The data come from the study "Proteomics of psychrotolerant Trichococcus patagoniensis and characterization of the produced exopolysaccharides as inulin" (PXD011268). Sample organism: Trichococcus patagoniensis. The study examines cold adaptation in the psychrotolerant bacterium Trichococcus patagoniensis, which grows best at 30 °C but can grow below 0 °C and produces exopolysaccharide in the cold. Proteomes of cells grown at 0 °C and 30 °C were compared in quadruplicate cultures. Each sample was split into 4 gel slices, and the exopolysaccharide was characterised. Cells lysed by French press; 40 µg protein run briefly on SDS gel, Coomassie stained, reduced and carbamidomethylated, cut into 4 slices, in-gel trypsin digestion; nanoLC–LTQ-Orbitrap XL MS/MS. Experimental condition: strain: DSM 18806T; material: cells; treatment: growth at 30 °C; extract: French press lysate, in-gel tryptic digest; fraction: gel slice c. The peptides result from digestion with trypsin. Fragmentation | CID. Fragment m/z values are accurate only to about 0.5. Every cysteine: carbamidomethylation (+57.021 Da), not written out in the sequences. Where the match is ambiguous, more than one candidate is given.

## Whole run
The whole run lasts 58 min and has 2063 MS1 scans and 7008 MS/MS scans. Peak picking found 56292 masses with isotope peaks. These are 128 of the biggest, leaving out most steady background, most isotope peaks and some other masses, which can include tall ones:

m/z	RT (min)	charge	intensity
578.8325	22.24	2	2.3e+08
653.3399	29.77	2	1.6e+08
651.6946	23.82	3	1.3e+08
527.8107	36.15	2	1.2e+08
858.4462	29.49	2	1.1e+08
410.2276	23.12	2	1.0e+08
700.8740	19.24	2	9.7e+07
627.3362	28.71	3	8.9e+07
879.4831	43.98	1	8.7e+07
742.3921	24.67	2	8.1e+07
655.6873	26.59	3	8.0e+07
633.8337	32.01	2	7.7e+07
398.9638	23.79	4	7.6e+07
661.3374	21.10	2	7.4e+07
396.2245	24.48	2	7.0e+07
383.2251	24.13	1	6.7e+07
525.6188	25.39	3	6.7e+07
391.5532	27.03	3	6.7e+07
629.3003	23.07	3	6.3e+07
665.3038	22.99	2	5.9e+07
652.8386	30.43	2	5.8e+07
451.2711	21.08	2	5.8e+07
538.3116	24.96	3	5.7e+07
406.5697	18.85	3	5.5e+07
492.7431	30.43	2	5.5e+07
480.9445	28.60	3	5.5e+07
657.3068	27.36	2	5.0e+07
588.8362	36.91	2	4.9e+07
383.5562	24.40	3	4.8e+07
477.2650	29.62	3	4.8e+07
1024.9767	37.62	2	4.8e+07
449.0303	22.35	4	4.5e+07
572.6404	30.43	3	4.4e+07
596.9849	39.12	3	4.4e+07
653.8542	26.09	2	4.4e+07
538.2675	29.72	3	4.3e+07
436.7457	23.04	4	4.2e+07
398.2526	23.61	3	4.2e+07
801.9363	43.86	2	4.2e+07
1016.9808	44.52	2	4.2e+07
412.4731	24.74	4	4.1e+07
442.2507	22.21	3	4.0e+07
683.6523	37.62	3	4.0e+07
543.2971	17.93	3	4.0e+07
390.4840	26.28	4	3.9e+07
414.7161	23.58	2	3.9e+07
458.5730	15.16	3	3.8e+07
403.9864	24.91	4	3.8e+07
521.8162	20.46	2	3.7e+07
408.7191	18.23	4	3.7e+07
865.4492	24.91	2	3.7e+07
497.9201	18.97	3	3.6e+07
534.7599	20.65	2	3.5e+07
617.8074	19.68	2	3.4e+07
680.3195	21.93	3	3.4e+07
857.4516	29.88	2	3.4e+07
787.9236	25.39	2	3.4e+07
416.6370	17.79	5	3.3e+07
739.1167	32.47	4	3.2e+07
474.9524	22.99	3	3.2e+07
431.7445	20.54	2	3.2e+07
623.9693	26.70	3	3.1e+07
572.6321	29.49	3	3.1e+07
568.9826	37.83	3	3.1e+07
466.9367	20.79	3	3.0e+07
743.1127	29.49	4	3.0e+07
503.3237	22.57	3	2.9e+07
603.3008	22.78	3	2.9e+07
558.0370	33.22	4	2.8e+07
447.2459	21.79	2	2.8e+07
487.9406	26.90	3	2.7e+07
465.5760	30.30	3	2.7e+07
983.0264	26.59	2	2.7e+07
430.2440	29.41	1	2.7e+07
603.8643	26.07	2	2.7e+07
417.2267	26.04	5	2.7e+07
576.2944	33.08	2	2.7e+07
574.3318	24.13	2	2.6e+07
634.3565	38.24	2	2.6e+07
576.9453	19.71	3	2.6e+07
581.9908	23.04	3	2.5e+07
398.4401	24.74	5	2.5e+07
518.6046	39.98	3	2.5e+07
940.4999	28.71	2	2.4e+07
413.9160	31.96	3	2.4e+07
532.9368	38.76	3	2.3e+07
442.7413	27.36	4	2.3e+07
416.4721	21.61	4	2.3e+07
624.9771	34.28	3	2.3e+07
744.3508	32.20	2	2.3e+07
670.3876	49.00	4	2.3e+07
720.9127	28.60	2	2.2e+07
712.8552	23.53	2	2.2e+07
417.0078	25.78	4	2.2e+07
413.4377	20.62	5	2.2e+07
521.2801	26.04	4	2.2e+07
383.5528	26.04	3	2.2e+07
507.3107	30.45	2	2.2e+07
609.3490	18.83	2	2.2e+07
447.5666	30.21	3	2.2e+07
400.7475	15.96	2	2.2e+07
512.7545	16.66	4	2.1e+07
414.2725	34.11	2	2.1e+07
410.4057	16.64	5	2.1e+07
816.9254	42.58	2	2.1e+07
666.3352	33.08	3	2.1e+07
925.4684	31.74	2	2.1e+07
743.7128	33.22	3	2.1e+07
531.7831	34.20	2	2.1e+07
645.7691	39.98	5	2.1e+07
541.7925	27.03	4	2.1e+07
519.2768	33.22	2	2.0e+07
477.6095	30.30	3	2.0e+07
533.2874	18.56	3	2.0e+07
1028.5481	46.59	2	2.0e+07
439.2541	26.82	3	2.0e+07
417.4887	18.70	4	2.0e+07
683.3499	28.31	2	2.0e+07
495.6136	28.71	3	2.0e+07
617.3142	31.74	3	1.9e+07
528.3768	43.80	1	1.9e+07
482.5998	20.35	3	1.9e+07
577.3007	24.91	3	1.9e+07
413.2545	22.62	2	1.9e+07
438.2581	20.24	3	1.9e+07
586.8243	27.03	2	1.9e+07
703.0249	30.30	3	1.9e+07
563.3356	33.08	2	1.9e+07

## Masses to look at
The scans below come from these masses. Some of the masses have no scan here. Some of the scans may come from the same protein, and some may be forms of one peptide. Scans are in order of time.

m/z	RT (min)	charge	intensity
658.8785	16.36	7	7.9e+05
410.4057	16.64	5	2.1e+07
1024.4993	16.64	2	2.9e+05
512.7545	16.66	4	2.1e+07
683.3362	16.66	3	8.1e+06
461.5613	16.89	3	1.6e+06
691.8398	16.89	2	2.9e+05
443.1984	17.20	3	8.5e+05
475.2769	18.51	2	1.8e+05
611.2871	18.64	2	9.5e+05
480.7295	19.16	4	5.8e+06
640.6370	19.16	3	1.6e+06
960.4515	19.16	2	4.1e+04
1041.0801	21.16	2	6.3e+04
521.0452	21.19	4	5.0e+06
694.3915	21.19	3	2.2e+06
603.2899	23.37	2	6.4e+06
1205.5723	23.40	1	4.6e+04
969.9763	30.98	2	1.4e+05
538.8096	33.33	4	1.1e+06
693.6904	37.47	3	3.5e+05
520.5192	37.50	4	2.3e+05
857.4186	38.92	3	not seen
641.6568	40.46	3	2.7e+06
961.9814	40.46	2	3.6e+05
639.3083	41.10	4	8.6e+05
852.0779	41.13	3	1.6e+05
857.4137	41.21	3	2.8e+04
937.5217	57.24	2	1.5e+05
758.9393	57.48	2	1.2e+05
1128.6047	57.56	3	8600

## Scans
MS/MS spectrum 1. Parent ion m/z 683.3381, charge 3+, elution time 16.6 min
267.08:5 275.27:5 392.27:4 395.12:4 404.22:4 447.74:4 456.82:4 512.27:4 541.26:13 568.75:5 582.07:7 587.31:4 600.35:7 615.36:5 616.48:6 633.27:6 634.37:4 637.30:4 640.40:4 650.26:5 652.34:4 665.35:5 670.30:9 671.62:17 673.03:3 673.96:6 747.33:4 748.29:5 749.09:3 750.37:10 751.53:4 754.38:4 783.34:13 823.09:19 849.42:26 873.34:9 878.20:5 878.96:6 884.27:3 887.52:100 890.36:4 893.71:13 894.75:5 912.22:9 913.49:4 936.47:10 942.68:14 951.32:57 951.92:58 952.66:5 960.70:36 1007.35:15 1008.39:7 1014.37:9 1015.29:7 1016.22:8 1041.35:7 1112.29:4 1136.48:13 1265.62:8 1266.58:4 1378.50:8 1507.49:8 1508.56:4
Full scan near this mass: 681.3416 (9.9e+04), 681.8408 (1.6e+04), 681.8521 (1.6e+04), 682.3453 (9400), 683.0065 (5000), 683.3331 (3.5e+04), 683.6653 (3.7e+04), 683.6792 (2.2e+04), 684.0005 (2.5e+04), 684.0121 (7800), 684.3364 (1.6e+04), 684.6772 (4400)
Labelled peaks:
- 275.27: y2
- 404.22: y3
- 541.26: y4
- 670.30: y5
- 783.34: y6
- 392.27: y6++
- 912.22: y7
- 456.82: y7++
- 1041.35: y8
- 600.35: y10++
- 893.71: y15++
- 750.37: b6
- 849.42: b7
- 936.47: b8
- 1007.35: b9
- 1136.48: b10
- 568.75: b10++
- 1265.62: b11
- 633.27: b11++
- 1378.50: b12
- 1507.49: b13
- 754.38: b13++
- 823.09: b14++
- 887.52: b15++
- 951.92: b16++
- 652.34: y5-H2O
- 942.68: b16-H2O++ or y16++
- 751.53: b6 isotope
- 1008.39: b9 isotope
- 1266.58: b11 isotope
- 1508.56: b13 isotope
Possible identities:
- YVSRDEVSAEELEHEKK [confident]
Protein: Elongation factor Ts (tsf, A0A2T5IK99)

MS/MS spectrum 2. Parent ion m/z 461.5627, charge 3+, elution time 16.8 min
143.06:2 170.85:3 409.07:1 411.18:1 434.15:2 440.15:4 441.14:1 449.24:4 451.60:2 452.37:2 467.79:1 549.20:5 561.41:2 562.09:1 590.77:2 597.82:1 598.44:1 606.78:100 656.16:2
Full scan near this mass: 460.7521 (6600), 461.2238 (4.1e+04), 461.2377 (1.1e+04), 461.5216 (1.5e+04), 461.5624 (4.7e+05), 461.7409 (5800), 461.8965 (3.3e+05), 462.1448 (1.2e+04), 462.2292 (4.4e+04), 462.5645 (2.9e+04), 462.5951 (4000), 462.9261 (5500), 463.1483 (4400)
Labelled peaks:
- 549.20: y9++
- 606.78: y10++
- 170.85: b2
- 449.24: b4
Possible identities:
- AVDYLRENGM[Oxidation]AK [probable]
Protein: Elongation factor Ts (tsf, A0A2T5IK99)

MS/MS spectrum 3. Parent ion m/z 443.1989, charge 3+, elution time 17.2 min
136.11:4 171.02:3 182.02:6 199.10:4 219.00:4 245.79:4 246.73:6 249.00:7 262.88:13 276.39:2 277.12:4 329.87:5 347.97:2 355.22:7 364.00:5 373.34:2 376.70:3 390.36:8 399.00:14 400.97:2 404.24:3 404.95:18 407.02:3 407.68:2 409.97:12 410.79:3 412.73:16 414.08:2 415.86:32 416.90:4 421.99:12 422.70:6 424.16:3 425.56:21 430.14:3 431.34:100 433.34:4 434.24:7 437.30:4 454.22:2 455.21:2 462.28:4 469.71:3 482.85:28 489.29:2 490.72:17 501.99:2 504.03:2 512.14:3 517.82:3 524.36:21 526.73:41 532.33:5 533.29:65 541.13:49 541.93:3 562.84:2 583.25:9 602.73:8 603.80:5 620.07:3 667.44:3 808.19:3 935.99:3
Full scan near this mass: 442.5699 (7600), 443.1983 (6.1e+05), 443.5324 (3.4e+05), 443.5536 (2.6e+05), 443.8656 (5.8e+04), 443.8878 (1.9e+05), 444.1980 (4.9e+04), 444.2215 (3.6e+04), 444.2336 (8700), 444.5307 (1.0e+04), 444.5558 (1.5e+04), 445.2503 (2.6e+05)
Labelled peaks:
- 489.29: y4
- 412.73: y7++
- 462.28: y8++
- 490.72: y9++
- 541.13: y10++
- 399.00: y11-H2O+++
- 219.00: a2
- 404.95: b4 or y11+++
Possible identities:
- DMTGVGM[Oxidation]MDAKR [likely]
- DMTGVGMM[Oxidation]DAKR [unlikely]
Protein: Elongation factor Ts (tsf, A0A2T5IK99)

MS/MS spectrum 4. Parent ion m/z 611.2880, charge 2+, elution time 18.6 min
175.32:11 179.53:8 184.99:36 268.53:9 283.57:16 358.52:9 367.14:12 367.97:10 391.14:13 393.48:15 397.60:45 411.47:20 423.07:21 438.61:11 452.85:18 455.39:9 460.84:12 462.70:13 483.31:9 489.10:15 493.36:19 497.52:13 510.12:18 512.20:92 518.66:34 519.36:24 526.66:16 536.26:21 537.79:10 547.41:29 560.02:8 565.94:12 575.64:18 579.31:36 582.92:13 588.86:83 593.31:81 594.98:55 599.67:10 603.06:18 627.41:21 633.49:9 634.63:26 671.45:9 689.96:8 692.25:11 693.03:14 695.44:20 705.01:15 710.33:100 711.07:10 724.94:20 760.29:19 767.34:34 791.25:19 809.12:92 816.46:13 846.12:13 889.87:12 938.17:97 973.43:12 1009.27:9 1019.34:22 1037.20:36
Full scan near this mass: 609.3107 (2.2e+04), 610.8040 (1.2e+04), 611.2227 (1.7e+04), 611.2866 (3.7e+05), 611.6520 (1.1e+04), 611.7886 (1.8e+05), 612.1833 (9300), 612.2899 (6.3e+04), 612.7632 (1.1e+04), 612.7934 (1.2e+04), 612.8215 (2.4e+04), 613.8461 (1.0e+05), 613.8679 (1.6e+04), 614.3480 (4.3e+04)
Labelled peaks:
- 423.07: y3
- 594.98: y5
- 710.33: y6
- 809.12: y7
- 938.17: y8
- 1037.20: y9
- 519.36: y9++
- 575.64: y10++
- 184.99: b2
- 512.20: b5
- 791.25: y7-H2O
- 1019.34: y9-H2O
Possible identities:
- ALVEVDGDM[Oxidation]EK [confident]
Protein: Elongation factor Ts (tsf, A0A2T5IK99)

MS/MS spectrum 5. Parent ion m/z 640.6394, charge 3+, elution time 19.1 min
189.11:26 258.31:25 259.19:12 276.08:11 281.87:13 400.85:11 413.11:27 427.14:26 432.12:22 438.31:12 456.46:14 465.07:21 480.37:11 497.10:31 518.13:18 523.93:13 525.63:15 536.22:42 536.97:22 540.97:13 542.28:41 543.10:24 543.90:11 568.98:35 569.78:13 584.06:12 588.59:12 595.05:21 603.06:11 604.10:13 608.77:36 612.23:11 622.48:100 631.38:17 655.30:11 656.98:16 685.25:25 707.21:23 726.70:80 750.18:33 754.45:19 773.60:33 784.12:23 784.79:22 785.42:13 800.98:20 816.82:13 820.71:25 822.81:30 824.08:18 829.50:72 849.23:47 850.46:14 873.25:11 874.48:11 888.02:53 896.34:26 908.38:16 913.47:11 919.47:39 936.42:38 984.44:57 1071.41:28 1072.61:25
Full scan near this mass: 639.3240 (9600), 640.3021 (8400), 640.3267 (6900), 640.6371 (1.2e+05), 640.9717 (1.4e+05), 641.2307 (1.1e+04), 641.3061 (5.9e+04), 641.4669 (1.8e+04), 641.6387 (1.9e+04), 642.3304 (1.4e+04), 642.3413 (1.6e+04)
Relative to scan 1, the neutral mass is about 128.10 Da lighter. The peaks in common include scan 1's b6, b7, b8, b10++, b13++ and b14++. Moved by the same mass: scan 1's y3 to 276.08 (y2 here), y4 to 413.11 (y3 here), y5 to 542.28 (y4 here), y6 to 655.30 (y5 here), y7 to 784.12 (y6 here).
Labelled peaks:
- 276.08: y2
- 413.11: y3
- 542.28: y4
- 655.30: y5
- 784.12: y6
- 913.47: y7
- 984.44: y8
- 1071.41: y9
- 536.22: y9++
- 829.50: y14++
- 750.18: b6
- 849.23: b7
- 936.42: b8
- 568.98: b10++
- 754.45: b13++
- 822.81: b14++
- 896.34: y7-NH3
- 604.10: b5-NH3
Possible identities:
- YVSRDEVSAEELEHEK [confident]
Protein: Elongation factor Ts (tsf, A0A2T5IK99)

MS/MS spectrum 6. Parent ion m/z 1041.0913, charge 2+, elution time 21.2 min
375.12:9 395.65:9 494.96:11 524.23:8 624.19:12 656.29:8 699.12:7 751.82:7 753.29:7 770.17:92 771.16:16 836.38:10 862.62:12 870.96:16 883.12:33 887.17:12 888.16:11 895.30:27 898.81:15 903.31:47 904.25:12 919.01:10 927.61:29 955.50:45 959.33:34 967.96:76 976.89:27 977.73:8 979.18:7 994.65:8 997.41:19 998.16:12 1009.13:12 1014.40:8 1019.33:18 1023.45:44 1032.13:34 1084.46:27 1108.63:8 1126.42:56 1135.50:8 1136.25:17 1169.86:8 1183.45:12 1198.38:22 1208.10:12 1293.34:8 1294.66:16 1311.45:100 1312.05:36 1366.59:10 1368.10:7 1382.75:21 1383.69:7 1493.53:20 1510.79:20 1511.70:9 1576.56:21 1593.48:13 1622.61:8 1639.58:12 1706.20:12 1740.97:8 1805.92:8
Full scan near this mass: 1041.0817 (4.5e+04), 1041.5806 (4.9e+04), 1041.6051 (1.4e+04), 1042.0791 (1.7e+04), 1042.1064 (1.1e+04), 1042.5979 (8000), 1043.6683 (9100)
Labelled peaks:
- 375.12: y3
- 955.50: y9
- 1084.46: y10
- 1198.38: y11
- 1311.45: y12
- 1382.75: y13
- 1510.79: y14
- 1639.58: y15
- 1740.97: y16
- 870.96: y16++
- 927.61: y17++
- 976.89: y18++
- 699.12: b6
- 883.12: b8
- 997.41: b9
- 1126.42: b10
- 1183.45: b11
- 1593.48: b15
- 1805.92: b17
- 903.31: b17++
- 1622.61: y15-NH3
- 979.18: b9-H2O
- 1576.56: b15-NH3
- 770.17: y7 or b7
- 967.96: b18++ or y18-H2O++
- 1294.66: b12-NH3 or y12-NH3
- 1032.13: p-H2O++
- 1383.69: y13 isotope
- 1511.70: y14 isotope
Possible identities:
- KVLTEQALNEGKPANIVEK [confident]
Protein: Elongation factor Ts (tsf, A0A2T5IK99)

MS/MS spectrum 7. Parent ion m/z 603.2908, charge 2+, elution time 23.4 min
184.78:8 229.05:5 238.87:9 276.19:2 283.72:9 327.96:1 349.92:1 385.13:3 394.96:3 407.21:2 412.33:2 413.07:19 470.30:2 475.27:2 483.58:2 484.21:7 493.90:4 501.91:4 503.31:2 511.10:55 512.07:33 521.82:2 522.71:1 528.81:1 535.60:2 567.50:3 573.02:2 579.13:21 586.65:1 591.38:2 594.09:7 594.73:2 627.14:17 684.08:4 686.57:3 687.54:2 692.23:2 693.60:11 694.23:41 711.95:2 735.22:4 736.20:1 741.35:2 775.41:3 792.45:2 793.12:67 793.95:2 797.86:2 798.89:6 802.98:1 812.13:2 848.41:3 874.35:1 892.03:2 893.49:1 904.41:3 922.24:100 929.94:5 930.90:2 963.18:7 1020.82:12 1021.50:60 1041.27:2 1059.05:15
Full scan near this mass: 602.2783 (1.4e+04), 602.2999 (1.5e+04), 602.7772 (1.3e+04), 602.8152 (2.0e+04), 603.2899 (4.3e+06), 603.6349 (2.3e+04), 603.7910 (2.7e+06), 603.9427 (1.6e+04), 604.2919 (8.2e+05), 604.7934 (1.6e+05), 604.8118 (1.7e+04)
Against scan 4, this peptide measures about 15.99 Da lighter. The peaks in common include scan 4's b2. Moved by the same mass: that scan's y3 to 407.21, y5 to 579.13, y6 to 694.23, y7 to 793.12, y8 to 922.24.
Labelled peaks:
- 276.19: y2
- 407.21: y3
- 579.13: y5
- 694.23: y6
- 793.12: y7
- 922.24: y8
- 1021.50: y9
- 511.10: y9++
- 567.50: y10++
- 184.78: b2
- 283.72: b3
- 413.07: b4
- 627.14: b6
- 684.08: b7
- 1059.05: b10
- 394.96: b4-H2O
- 385.13: a4
- 594.09: p-H2O++
- 793.95: y7 isotope
Possible identities:
- ALVEVDGDMEK [confident]
Protein: Elongation factor Ts (tsf, A0A2T5IK99)

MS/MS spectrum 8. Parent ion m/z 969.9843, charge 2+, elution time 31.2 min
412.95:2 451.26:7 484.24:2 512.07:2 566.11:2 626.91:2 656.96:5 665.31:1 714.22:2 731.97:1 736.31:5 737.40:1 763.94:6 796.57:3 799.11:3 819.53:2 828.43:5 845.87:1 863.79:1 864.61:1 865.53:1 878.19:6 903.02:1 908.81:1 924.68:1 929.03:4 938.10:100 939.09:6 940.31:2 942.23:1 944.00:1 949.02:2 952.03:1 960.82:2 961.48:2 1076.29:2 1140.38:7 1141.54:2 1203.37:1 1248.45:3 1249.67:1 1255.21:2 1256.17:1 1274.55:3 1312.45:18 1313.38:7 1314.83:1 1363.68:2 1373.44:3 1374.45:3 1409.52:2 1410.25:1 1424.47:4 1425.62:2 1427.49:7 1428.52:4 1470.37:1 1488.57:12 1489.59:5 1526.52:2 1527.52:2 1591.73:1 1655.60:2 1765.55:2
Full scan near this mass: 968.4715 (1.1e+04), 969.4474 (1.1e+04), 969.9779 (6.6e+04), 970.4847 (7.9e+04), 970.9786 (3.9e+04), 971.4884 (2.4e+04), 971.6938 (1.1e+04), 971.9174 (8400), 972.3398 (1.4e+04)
Relative to scan 4, the neutral mass is about 717.39 Da heavier. Shifted by that mass: that scan's y3 to 1140.38 (y9 here), y5 to 1312.45 (y11 here), y6 to 1427.49 (y12 here), y8 to 1655.60 (y14 here).
Labelled peaks:
- 451.26: y3
- 566.11: y4
- 736.31: y6
- 1140.38: y9
- 1312.45: y11
- 656.96: y11++
- 1427.49: y12
- 763.94: y13++
- 1655.60: y14
- 828.43: y14++
- 412.95: b4
- 799.11: b8
- 1203.37: b11
- 1274.55: b12
- 1373.44: b13
- 1488.57: b14
- 737.40: y6 isotope
- 1141.54: y9 isotope
- 1313.38: y11 isotope
- 1374.45: b13 isotope
- 1428.52: y12 isotope
- 1489.59: b14 isotope
Possible identities:
- ALVEVDGDM[Oxidation]EKAVDYLR [confident]
Protein: Elongation factor Ts (tsf, A0A2T5IK99)

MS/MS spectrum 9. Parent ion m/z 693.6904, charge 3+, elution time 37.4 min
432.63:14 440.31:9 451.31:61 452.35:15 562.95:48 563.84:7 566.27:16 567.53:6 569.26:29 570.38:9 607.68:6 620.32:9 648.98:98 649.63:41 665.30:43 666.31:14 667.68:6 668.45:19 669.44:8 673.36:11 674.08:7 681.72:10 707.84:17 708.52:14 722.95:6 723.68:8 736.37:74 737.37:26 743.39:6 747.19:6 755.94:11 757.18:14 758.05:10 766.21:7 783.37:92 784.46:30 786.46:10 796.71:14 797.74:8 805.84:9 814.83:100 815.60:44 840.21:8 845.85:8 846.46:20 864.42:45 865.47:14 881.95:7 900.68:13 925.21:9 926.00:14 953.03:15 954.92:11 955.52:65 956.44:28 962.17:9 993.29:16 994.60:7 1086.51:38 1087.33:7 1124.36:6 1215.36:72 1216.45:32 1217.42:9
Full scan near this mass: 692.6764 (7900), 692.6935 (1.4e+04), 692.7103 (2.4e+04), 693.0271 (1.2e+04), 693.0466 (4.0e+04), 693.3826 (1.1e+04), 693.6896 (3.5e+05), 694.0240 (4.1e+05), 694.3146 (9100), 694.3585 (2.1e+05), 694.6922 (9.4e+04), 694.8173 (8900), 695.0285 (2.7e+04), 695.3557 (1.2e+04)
Against scan 8, the neutral mass is about 140.10 Da heavier. Shared peaks include scan 8's y3, y4 and y6.
Labelled peaks:
- 451.31: y3
- 566.27: y4
- 665.30: y5
- 736.37: y6
- 864.42: y7
- 562.95: y9++
- 620.32: y10++
- 648.98: y11++
- 755.94: y13++
- 962.17: y17++
- 440.31: b4
- 569.26: b5
- 668.45: b6
- 783.37: b7
- 955.52: b9
- 1086.51: b10
- 707.84: b13++
- 814.83: b15++
- 846.46: y7-H2O
- 805.84: b15-H2O++
- 953.03: b17++ or y17-H2O++
- 452.35: y3 isotope
- 570.38: b5 isotope
- 666.31: y5 isotope
- 669.44: b6 isotope
- 737.37: y6 isotope
- 784.46: b7 isotope
- 865.47: y7 isotope
- 956.44: b9 isotope
- 1087.33: b10 isotope
Possible identities:
- RALVEVDGDMEKAVDYLR [confident]
Protein: Elongation factor Ts (tsf, A0A2T5IK99)

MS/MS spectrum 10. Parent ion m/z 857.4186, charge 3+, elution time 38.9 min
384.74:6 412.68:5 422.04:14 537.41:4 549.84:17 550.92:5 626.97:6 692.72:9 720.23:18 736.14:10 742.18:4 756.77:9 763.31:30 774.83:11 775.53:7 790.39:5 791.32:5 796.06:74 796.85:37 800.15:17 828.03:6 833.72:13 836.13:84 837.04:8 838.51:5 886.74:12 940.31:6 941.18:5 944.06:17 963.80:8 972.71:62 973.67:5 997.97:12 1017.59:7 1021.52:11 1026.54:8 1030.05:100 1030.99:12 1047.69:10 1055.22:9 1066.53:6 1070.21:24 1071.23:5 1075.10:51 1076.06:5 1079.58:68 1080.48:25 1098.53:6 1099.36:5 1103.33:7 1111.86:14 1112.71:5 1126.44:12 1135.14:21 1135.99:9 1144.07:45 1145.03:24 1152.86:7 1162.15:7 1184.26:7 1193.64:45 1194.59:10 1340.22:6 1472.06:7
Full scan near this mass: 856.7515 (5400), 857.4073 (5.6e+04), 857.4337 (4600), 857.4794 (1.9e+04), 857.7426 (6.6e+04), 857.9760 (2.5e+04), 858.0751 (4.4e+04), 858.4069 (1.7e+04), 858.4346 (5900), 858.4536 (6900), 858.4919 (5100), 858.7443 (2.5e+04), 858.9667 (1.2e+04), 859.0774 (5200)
Against scan 8, this peptide measures about 631.28 Da heavier. Moved by the same mass, divided by the ion's charge: that scan's y11++ to 972.71 (y17++ here), y13++ to 1079.58 (y19++ here), y14++ to 1144.07 (y20++ here).
Labelled peaks:
- 422.04: y4
- 537.41: y5
- 1098.53: y9
- 549.84: y9++
- 692.72: y12++
- 756.77: y13++
- 886.74: y15++
- 972.71: y17++
- 1030.05: y18++
- 1079.58: y19++
- 720.23: y19+++
- 1144.07: y20++
- 763.31: y20+++
- 1193.64: y21++
- 796.06: y21+++
- 1017.59: b18++
- 1075.10: b19++
- 736.14: b20+++
- 1135.14: y20-H2O++
- 944.06: y16++ or b17-H2O++
Possible identities:
- ALVEVDGDMEKAVDYLREN[Deamidated]GM[Oxidation]AK [confident]
Protein: Elongation factor Ts (tsf, A0A2T5IK99)

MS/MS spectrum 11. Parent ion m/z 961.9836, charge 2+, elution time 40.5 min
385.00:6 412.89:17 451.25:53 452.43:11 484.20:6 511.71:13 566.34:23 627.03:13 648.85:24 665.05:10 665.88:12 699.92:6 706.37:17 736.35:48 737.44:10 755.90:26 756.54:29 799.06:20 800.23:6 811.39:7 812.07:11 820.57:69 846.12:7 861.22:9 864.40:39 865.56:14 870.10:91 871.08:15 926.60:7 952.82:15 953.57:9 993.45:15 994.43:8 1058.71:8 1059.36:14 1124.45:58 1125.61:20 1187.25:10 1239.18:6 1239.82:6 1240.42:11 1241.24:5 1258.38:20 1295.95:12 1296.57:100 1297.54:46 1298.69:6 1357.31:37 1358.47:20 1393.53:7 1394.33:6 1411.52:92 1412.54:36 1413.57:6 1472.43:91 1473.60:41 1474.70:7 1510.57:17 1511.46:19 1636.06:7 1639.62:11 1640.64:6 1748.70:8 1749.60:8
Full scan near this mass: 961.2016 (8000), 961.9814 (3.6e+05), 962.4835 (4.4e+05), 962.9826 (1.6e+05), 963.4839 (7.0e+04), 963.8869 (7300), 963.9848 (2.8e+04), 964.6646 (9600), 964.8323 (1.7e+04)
Relative to scan 8, this peptide measures about 16.00 Da lighter. Shared peaks include scan 8's b4, b8, y3, y4 and y6. Moved by the same mass: that scan's b11 to 1187.25, b12 to 1258.38, b13 to 1357.31, b14 to 1472.43, y9 to 1124.45.
Labelled peaks:
- 451.25: y3
- 566.34: y4
- 665.05: y5
- 736.35: y6
- 864.40: y7
- 993.45: y8
- 1124.45: y9
- 1296.57: y11
- 648.85: y11++
- 1411.52: y12
- 706.37: y12++
- 1510.57: y13
- 755.90: y13++
- 1639.62: y14
- 820.57: y14++
- 870.10: y15++
- 926.60: y16++
- 412.89: b4
- 627.03: b6
- 799.06: b8
- 1059.36: b10
- 1187.25: b11
- 1258.38: b12
- 1357.31: b13
- 1472.43: b14
- 1748.70: b16
- 1393.53: y12-H2O
- 811.39: y14-H2O++
- 1240.42: b12-H2O
- 385.00: a4
- 484.20: a5
- 952.82: p-H2O++
- 452.43: y3 isotope
- 737.44: y6 isotope
- 800.23: b8 isotope
- 865.56: y7 isotope
- 994.43: y8 isotope
- 1125.61: y9 isotope
- 1241.24: b12-H2O isotope
- 1297.54: y11 isotope
- 1358.47: b13 isotope
- 1394.33: y12-H2O isotope
- 1412.54: y12 isotope
- 1473.60: b14 isotope
- 1511.46: y13 isotope
- 1640.64: y14 isotope
- 1749.60: b16 isotope
Possible identities:
- ALVEVDGDMEKAVDYLR [confident]
Protein: Elongation factor Ts (tsf, A0A2T5IK99)

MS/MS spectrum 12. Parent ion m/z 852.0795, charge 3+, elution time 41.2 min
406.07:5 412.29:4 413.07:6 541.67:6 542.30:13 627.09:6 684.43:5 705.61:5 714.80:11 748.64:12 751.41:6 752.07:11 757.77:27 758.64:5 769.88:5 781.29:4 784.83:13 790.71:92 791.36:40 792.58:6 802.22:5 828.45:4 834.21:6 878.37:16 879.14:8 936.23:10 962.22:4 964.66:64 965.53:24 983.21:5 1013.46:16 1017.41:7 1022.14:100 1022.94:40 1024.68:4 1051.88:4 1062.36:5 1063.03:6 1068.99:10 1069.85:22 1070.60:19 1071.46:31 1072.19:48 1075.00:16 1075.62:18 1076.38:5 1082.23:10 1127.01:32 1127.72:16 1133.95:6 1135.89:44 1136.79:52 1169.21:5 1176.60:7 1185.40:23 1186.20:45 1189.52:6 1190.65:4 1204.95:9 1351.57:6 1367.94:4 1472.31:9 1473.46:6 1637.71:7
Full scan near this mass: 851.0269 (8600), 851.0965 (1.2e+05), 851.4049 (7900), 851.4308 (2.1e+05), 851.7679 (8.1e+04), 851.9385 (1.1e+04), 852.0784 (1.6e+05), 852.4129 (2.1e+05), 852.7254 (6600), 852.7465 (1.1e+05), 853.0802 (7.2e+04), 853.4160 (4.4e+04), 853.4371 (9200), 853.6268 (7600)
Relative to scan 10, the neutral mass is about 16.02 Da lighter. Shared peaks include scan 10's b18++ and b19++. Moved by the same mass, divided by the ion's charge: scan 10's y4 to 406.07, y13++ to 748.64, y15++ to 878.37, y17++ to 964.66, y18++ to 1022.14.
Labelled peaks:
- 406.07: y4
- 748.64: y13++
- 878.37: y15++
- 936.23: y16++
- 964.66: y17++
- 1022.14: y18++
- 1071.46: y19++
- 714.80: y19+++
- 1135.89: y20++
- 757.77: y20+++
- 1185.40: y21++
- 790.71: y21+++
- 828.45: y22+++
- 413.07: b4
- 1017.41: b18++
- 1075.00: b19++
- 1169.21: b21++
- 1204.95: b22++
- 1127.01: y20-H2O++
- 1176.60: y21-H2O++
- 784.83: y21-H2O+++
- 781.29: b8-H2O
- 752.07: y20-H2O+++ or y20-NH3+++
Possible identities:
- ALVEVDGDMEKAVDYLREN[Deamidated]GMAK [probable]
Protein: Elongation factor Ts (tsf, A0A2T5IK99)

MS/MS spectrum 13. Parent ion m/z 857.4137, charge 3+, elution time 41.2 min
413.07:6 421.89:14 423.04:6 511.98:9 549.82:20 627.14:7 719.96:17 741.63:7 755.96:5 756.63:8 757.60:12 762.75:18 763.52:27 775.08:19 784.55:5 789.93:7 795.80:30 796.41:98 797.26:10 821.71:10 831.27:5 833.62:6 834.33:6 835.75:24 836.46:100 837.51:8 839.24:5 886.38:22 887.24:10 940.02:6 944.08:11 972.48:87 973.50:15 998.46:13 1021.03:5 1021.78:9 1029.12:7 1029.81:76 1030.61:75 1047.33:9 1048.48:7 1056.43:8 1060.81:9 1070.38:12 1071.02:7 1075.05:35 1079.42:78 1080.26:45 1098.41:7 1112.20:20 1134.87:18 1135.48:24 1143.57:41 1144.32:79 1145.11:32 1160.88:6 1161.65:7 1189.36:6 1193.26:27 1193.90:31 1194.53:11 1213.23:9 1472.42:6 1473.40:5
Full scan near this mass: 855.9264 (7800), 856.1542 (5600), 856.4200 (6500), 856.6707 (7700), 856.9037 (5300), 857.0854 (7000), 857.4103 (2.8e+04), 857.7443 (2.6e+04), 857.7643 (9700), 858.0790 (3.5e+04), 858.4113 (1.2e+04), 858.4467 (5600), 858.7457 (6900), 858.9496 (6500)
Same precursor as scan 10, but 2 min later. The peaks in common include that scan's y13++, y15++, y17++, y18++, y19++, y20++, y21++ and y21+++.
Labelled peaks:
- 1098.41: y9
- 549.82: y9++
- 756.63: y13++
- 886.38: y15++
- 972.48: y17++
- 1029.81: y18++
- 1079.42: y19++
- 1144.32: y20++
- 1193.90: y21++
- 796.41: y21+++
- 413.07: b4
- 627.14: b6
- 1075.05: b19++
- 1021.03: y18-H2O++
- 944.08: y16++ or b17-H2O++
- 1135.48: y20-NH3++ or y20-H2O++
Possible identities:
- ALVEVDGDMEKAVDYLREN[Deamidated]GM[Oxidation]AK [probable]
Protein: Elongation factor Ts (tsf, A0A2T5IK99)

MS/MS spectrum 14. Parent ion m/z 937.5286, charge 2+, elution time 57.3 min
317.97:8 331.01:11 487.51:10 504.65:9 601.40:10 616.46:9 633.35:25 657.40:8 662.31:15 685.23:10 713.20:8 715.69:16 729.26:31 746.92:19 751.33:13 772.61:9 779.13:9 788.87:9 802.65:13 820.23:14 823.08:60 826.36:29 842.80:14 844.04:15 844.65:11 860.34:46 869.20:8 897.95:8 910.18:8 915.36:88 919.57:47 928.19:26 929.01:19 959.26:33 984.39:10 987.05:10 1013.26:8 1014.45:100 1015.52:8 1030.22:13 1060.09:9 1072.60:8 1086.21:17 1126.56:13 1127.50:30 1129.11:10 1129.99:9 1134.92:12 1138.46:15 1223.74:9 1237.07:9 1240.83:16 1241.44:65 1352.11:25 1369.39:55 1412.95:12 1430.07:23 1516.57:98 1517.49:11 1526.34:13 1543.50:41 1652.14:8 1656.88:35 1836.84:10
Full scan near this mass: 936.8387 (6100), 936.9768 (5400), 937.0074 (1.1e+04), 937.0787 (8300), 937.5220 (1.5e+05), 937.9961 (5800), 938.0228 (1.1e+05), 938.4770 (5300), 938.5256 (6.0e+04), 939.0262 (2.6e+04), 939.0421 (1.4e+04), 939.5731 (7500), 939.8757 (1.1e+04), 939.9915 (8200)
Labelled peaks:
- 331.01: y3
- 729.26: y7
- 915.36: y9
- 1014.45: y10
- 1127.50: y11
- 1241.44: y12
- 1369.39: y13
- 685.23: y13++
- 1516.57: y14
- 823.08: y15++
- 746.92: b6
- 860.34: b7
- 959.26: b8
- 1030.22: b9
- 715.69: b13++
- 1543.50: b14
- 1656.88: b15
- 826.36: y8-H2O
- 1013.26: b9-NH3
- 928.19: p-H2O++
- 1015.52: y10 isotope
- 1517.49: y14 isotope
Possible identities:
- NDKFQNLVADITAIIAK [confident]
Protein: Elongation factor Ts (tsf, A0A2T5IK99)

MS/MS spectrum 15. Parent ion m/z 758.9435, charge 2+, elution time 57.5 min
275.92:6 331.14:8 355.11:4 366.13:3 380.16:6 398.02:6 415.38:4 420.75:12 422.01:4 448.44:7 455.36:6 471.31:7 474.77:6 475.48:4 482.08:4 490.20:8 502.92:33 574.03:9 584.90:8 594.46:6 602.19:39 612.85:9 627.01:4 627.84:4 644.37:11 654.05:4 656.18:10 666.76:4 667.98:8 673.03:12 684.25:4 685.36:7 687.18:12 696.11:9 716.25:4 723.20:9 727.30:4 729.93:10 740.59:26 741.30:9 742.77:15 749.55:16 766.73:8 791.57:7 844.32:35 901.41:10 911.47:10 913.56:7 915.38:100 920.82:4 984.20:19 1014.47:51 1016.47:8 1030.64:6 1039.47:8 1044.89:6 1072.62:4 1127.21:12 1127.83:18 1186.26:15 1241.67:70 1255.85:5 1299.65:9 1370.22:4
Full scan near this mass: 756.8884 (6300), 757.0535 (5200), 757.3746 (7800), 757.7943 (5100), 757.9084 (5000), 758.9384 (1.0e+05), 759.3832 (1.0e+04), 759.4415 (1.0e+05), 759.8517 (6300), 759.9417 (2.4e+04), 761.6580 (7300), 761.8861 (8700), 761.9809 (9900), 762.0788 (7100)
Relative to scan 14, the neutral mass is about 357.17 Da lighter. Recurring here: scan 14's y3, y9, y10, y11, y12 and y13++. Moved by the same mass: scan 14's b7 to 502.92 (b4 here), b8 to 602.19 (b5 here), b9 to 673.03 (b6 here), b14 to 1186.26 (b11 here), b15 to 1299.65 (b12 here).
Labelled peaks:
- 331.14: y3
- 844.32: y8
- 915.38: y9
- 1014.47: y10
- 1127.83: y11
- 1241.67: y12
- 685.36: y13++
- 275.92: b2
- 502.92: b4
- 602.19: b5
- 673.03: b6
- 901.41: b8
- 1186.26: b11
- 1299.65: b12
- 656.18: b6-NH3
- 984.20: b9-H2O
- 574.03: a5
- 749.55: p-H2O++
Possible identities:
- FQNLVADITAIIAK [confident]
Protein: Elongation factor Ts (tsf, A0A2T5IK99)

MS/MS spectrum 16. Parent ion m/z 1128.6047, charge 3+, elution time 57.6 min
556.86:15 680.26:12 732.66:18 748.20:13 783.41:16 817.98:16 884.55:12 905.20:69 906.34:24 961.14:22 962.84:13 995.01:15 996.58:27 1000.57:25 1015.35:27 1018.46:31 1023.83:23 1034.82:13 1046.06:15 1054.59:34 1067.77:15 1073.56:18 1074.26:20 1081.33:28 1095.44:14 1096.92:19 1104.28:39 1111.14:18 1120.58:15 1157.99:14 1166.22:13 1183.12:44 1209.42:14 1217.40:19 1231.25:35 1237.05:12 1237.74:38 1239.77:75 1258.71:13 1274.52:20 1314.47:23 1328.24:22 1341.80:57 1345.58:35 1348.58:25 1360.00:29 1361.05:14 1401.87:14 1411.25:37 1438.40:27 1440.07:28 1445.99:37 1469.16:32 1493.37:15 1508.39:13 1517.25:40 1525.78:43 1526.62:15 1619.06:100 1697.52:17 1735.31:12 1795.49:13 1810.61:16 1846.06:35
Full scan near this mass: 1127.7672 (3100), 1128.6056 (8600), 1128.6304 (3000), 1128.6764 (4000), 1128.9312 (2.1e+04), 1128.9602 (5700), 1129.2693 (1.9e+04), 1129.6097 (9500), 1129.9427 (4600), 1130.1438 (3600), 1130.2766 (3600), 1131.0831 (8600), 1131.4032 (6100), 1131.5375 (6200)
Labelled peaks:
- 905.20: y9
- 1018.46: y10
- 1345.58: y13
- 1846.06: y18
- 1074.26: y21++
- 1166.22: y23++
- 1237.74: b12
- 962.84: b19++
- 1239.77: b24++
- 1619.06: b32++
- 1348.58: b13-H2O
- 1231.25: b24-H2O++
- 1274.52: b25-H2O++
- 1411.25: b28-H2O++
- 1517.25: b30-H2O++
- 1000.57: y20-H2O++ or y10-H2O
Possible identities:
- NKPETVEAALAIETADGTLNDVILSATTVIGEK [probable]
Protein: Elongation factor Ts (tsf, A0A2T5IK99)

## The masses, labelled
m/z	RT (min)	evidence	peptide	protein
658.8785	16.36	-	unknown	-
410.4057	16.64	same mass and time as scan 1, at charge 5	YVSRDEVSAEELEHEKK	tsf
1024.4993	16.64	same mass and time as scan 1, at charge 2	YVSRDEVSAEELEHEKK	tsf
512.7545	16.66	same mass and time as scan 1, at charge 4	YVSRDEVSAEELEHEKK	tsf
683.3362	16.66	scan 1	YVSRDEVSAEELEHEKK	tsf
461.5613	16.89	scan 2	AVDYLRENGM[Oxidation]AK	tsf
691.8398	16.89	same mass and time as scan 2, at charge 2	AVDYLRENGM[Oxidation]AK	tsf
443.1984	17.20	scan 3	DMTGVGM[Oxidation]MDAKR (site uncertain)	tsf
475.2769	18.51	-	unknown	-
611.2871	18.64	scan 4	ALVEVDGDM[Oxidation]EK	tsf
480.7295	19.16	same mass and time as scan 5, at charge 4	YVSRDEVSAEELEHEK	tsf
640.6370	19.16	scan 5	YVSRDEVSAEELEHEK	tsf
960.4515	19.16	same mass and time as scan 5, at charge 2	YVSRDEVSAEELEHEK	tsf
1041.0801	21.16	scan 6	KVLTEQALNEGKPANIVEK	tsf
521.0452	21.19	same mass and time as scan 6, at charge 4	KVLTEQALNEGKPANIVEK	tsf
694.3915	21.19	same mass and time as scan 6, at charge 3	KVLTEQALNEGKPANIVEK	tsf
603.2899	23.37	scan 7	ALVEVDGDMEK	tsf
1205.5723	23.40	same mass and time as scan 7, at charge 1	ALVEVDGDMEK	tsf
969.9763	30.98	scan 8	ALVEVDGDM[Oxidation]EKAVDYLR	tsf
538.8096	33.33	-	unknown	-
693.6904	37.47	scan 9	RALVEVDGDMEKAVDYLR	tsf
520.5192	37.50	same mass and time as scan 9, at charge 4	RALVEVDGDMEKAVDYLR	tsf
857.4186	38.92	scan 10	ALVEVDGDMEKAVDYLREN[Deamidated]GM[Oxidation]AK	tsf
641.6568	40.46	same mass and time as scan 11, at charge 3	ALVEVDGDMEKAVDYLR	tsf
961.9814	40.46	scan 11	ALVEVDGDMEKAVDYLR	tsf
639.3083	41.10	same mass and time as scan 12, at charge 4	ALVEVDGDMEKAVDYLREN[Deamidated]GMAK	tsf
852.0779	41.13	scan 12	ALVEVDGDMEKAVDYLREN[Deamidated]GMAK	tsf
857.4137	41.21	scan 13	ALVEVDGDMEKAVDYLREN[Deamidated]GM[Oxidation]AK	tsf
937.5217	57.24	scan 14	NDKFQNLVADITAIIAK	tsf
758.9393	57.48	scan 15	FQNLVADITAIIAK	tsf
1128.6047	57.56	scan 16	NKPETVEAALAIETADGTLNDVILSATTVIGEK	tsf

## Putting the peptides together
- Scans 1, 2, 3, 4, 5, 6, 7, 8, 9, 10, 11, 12, 13, 14, 15 and 16: 12 peptides of Elongation factor Ts (tsf, A0A2T5IK99). These scans cover residues 14-48, 86-135 and 191-225 of its 293 residues.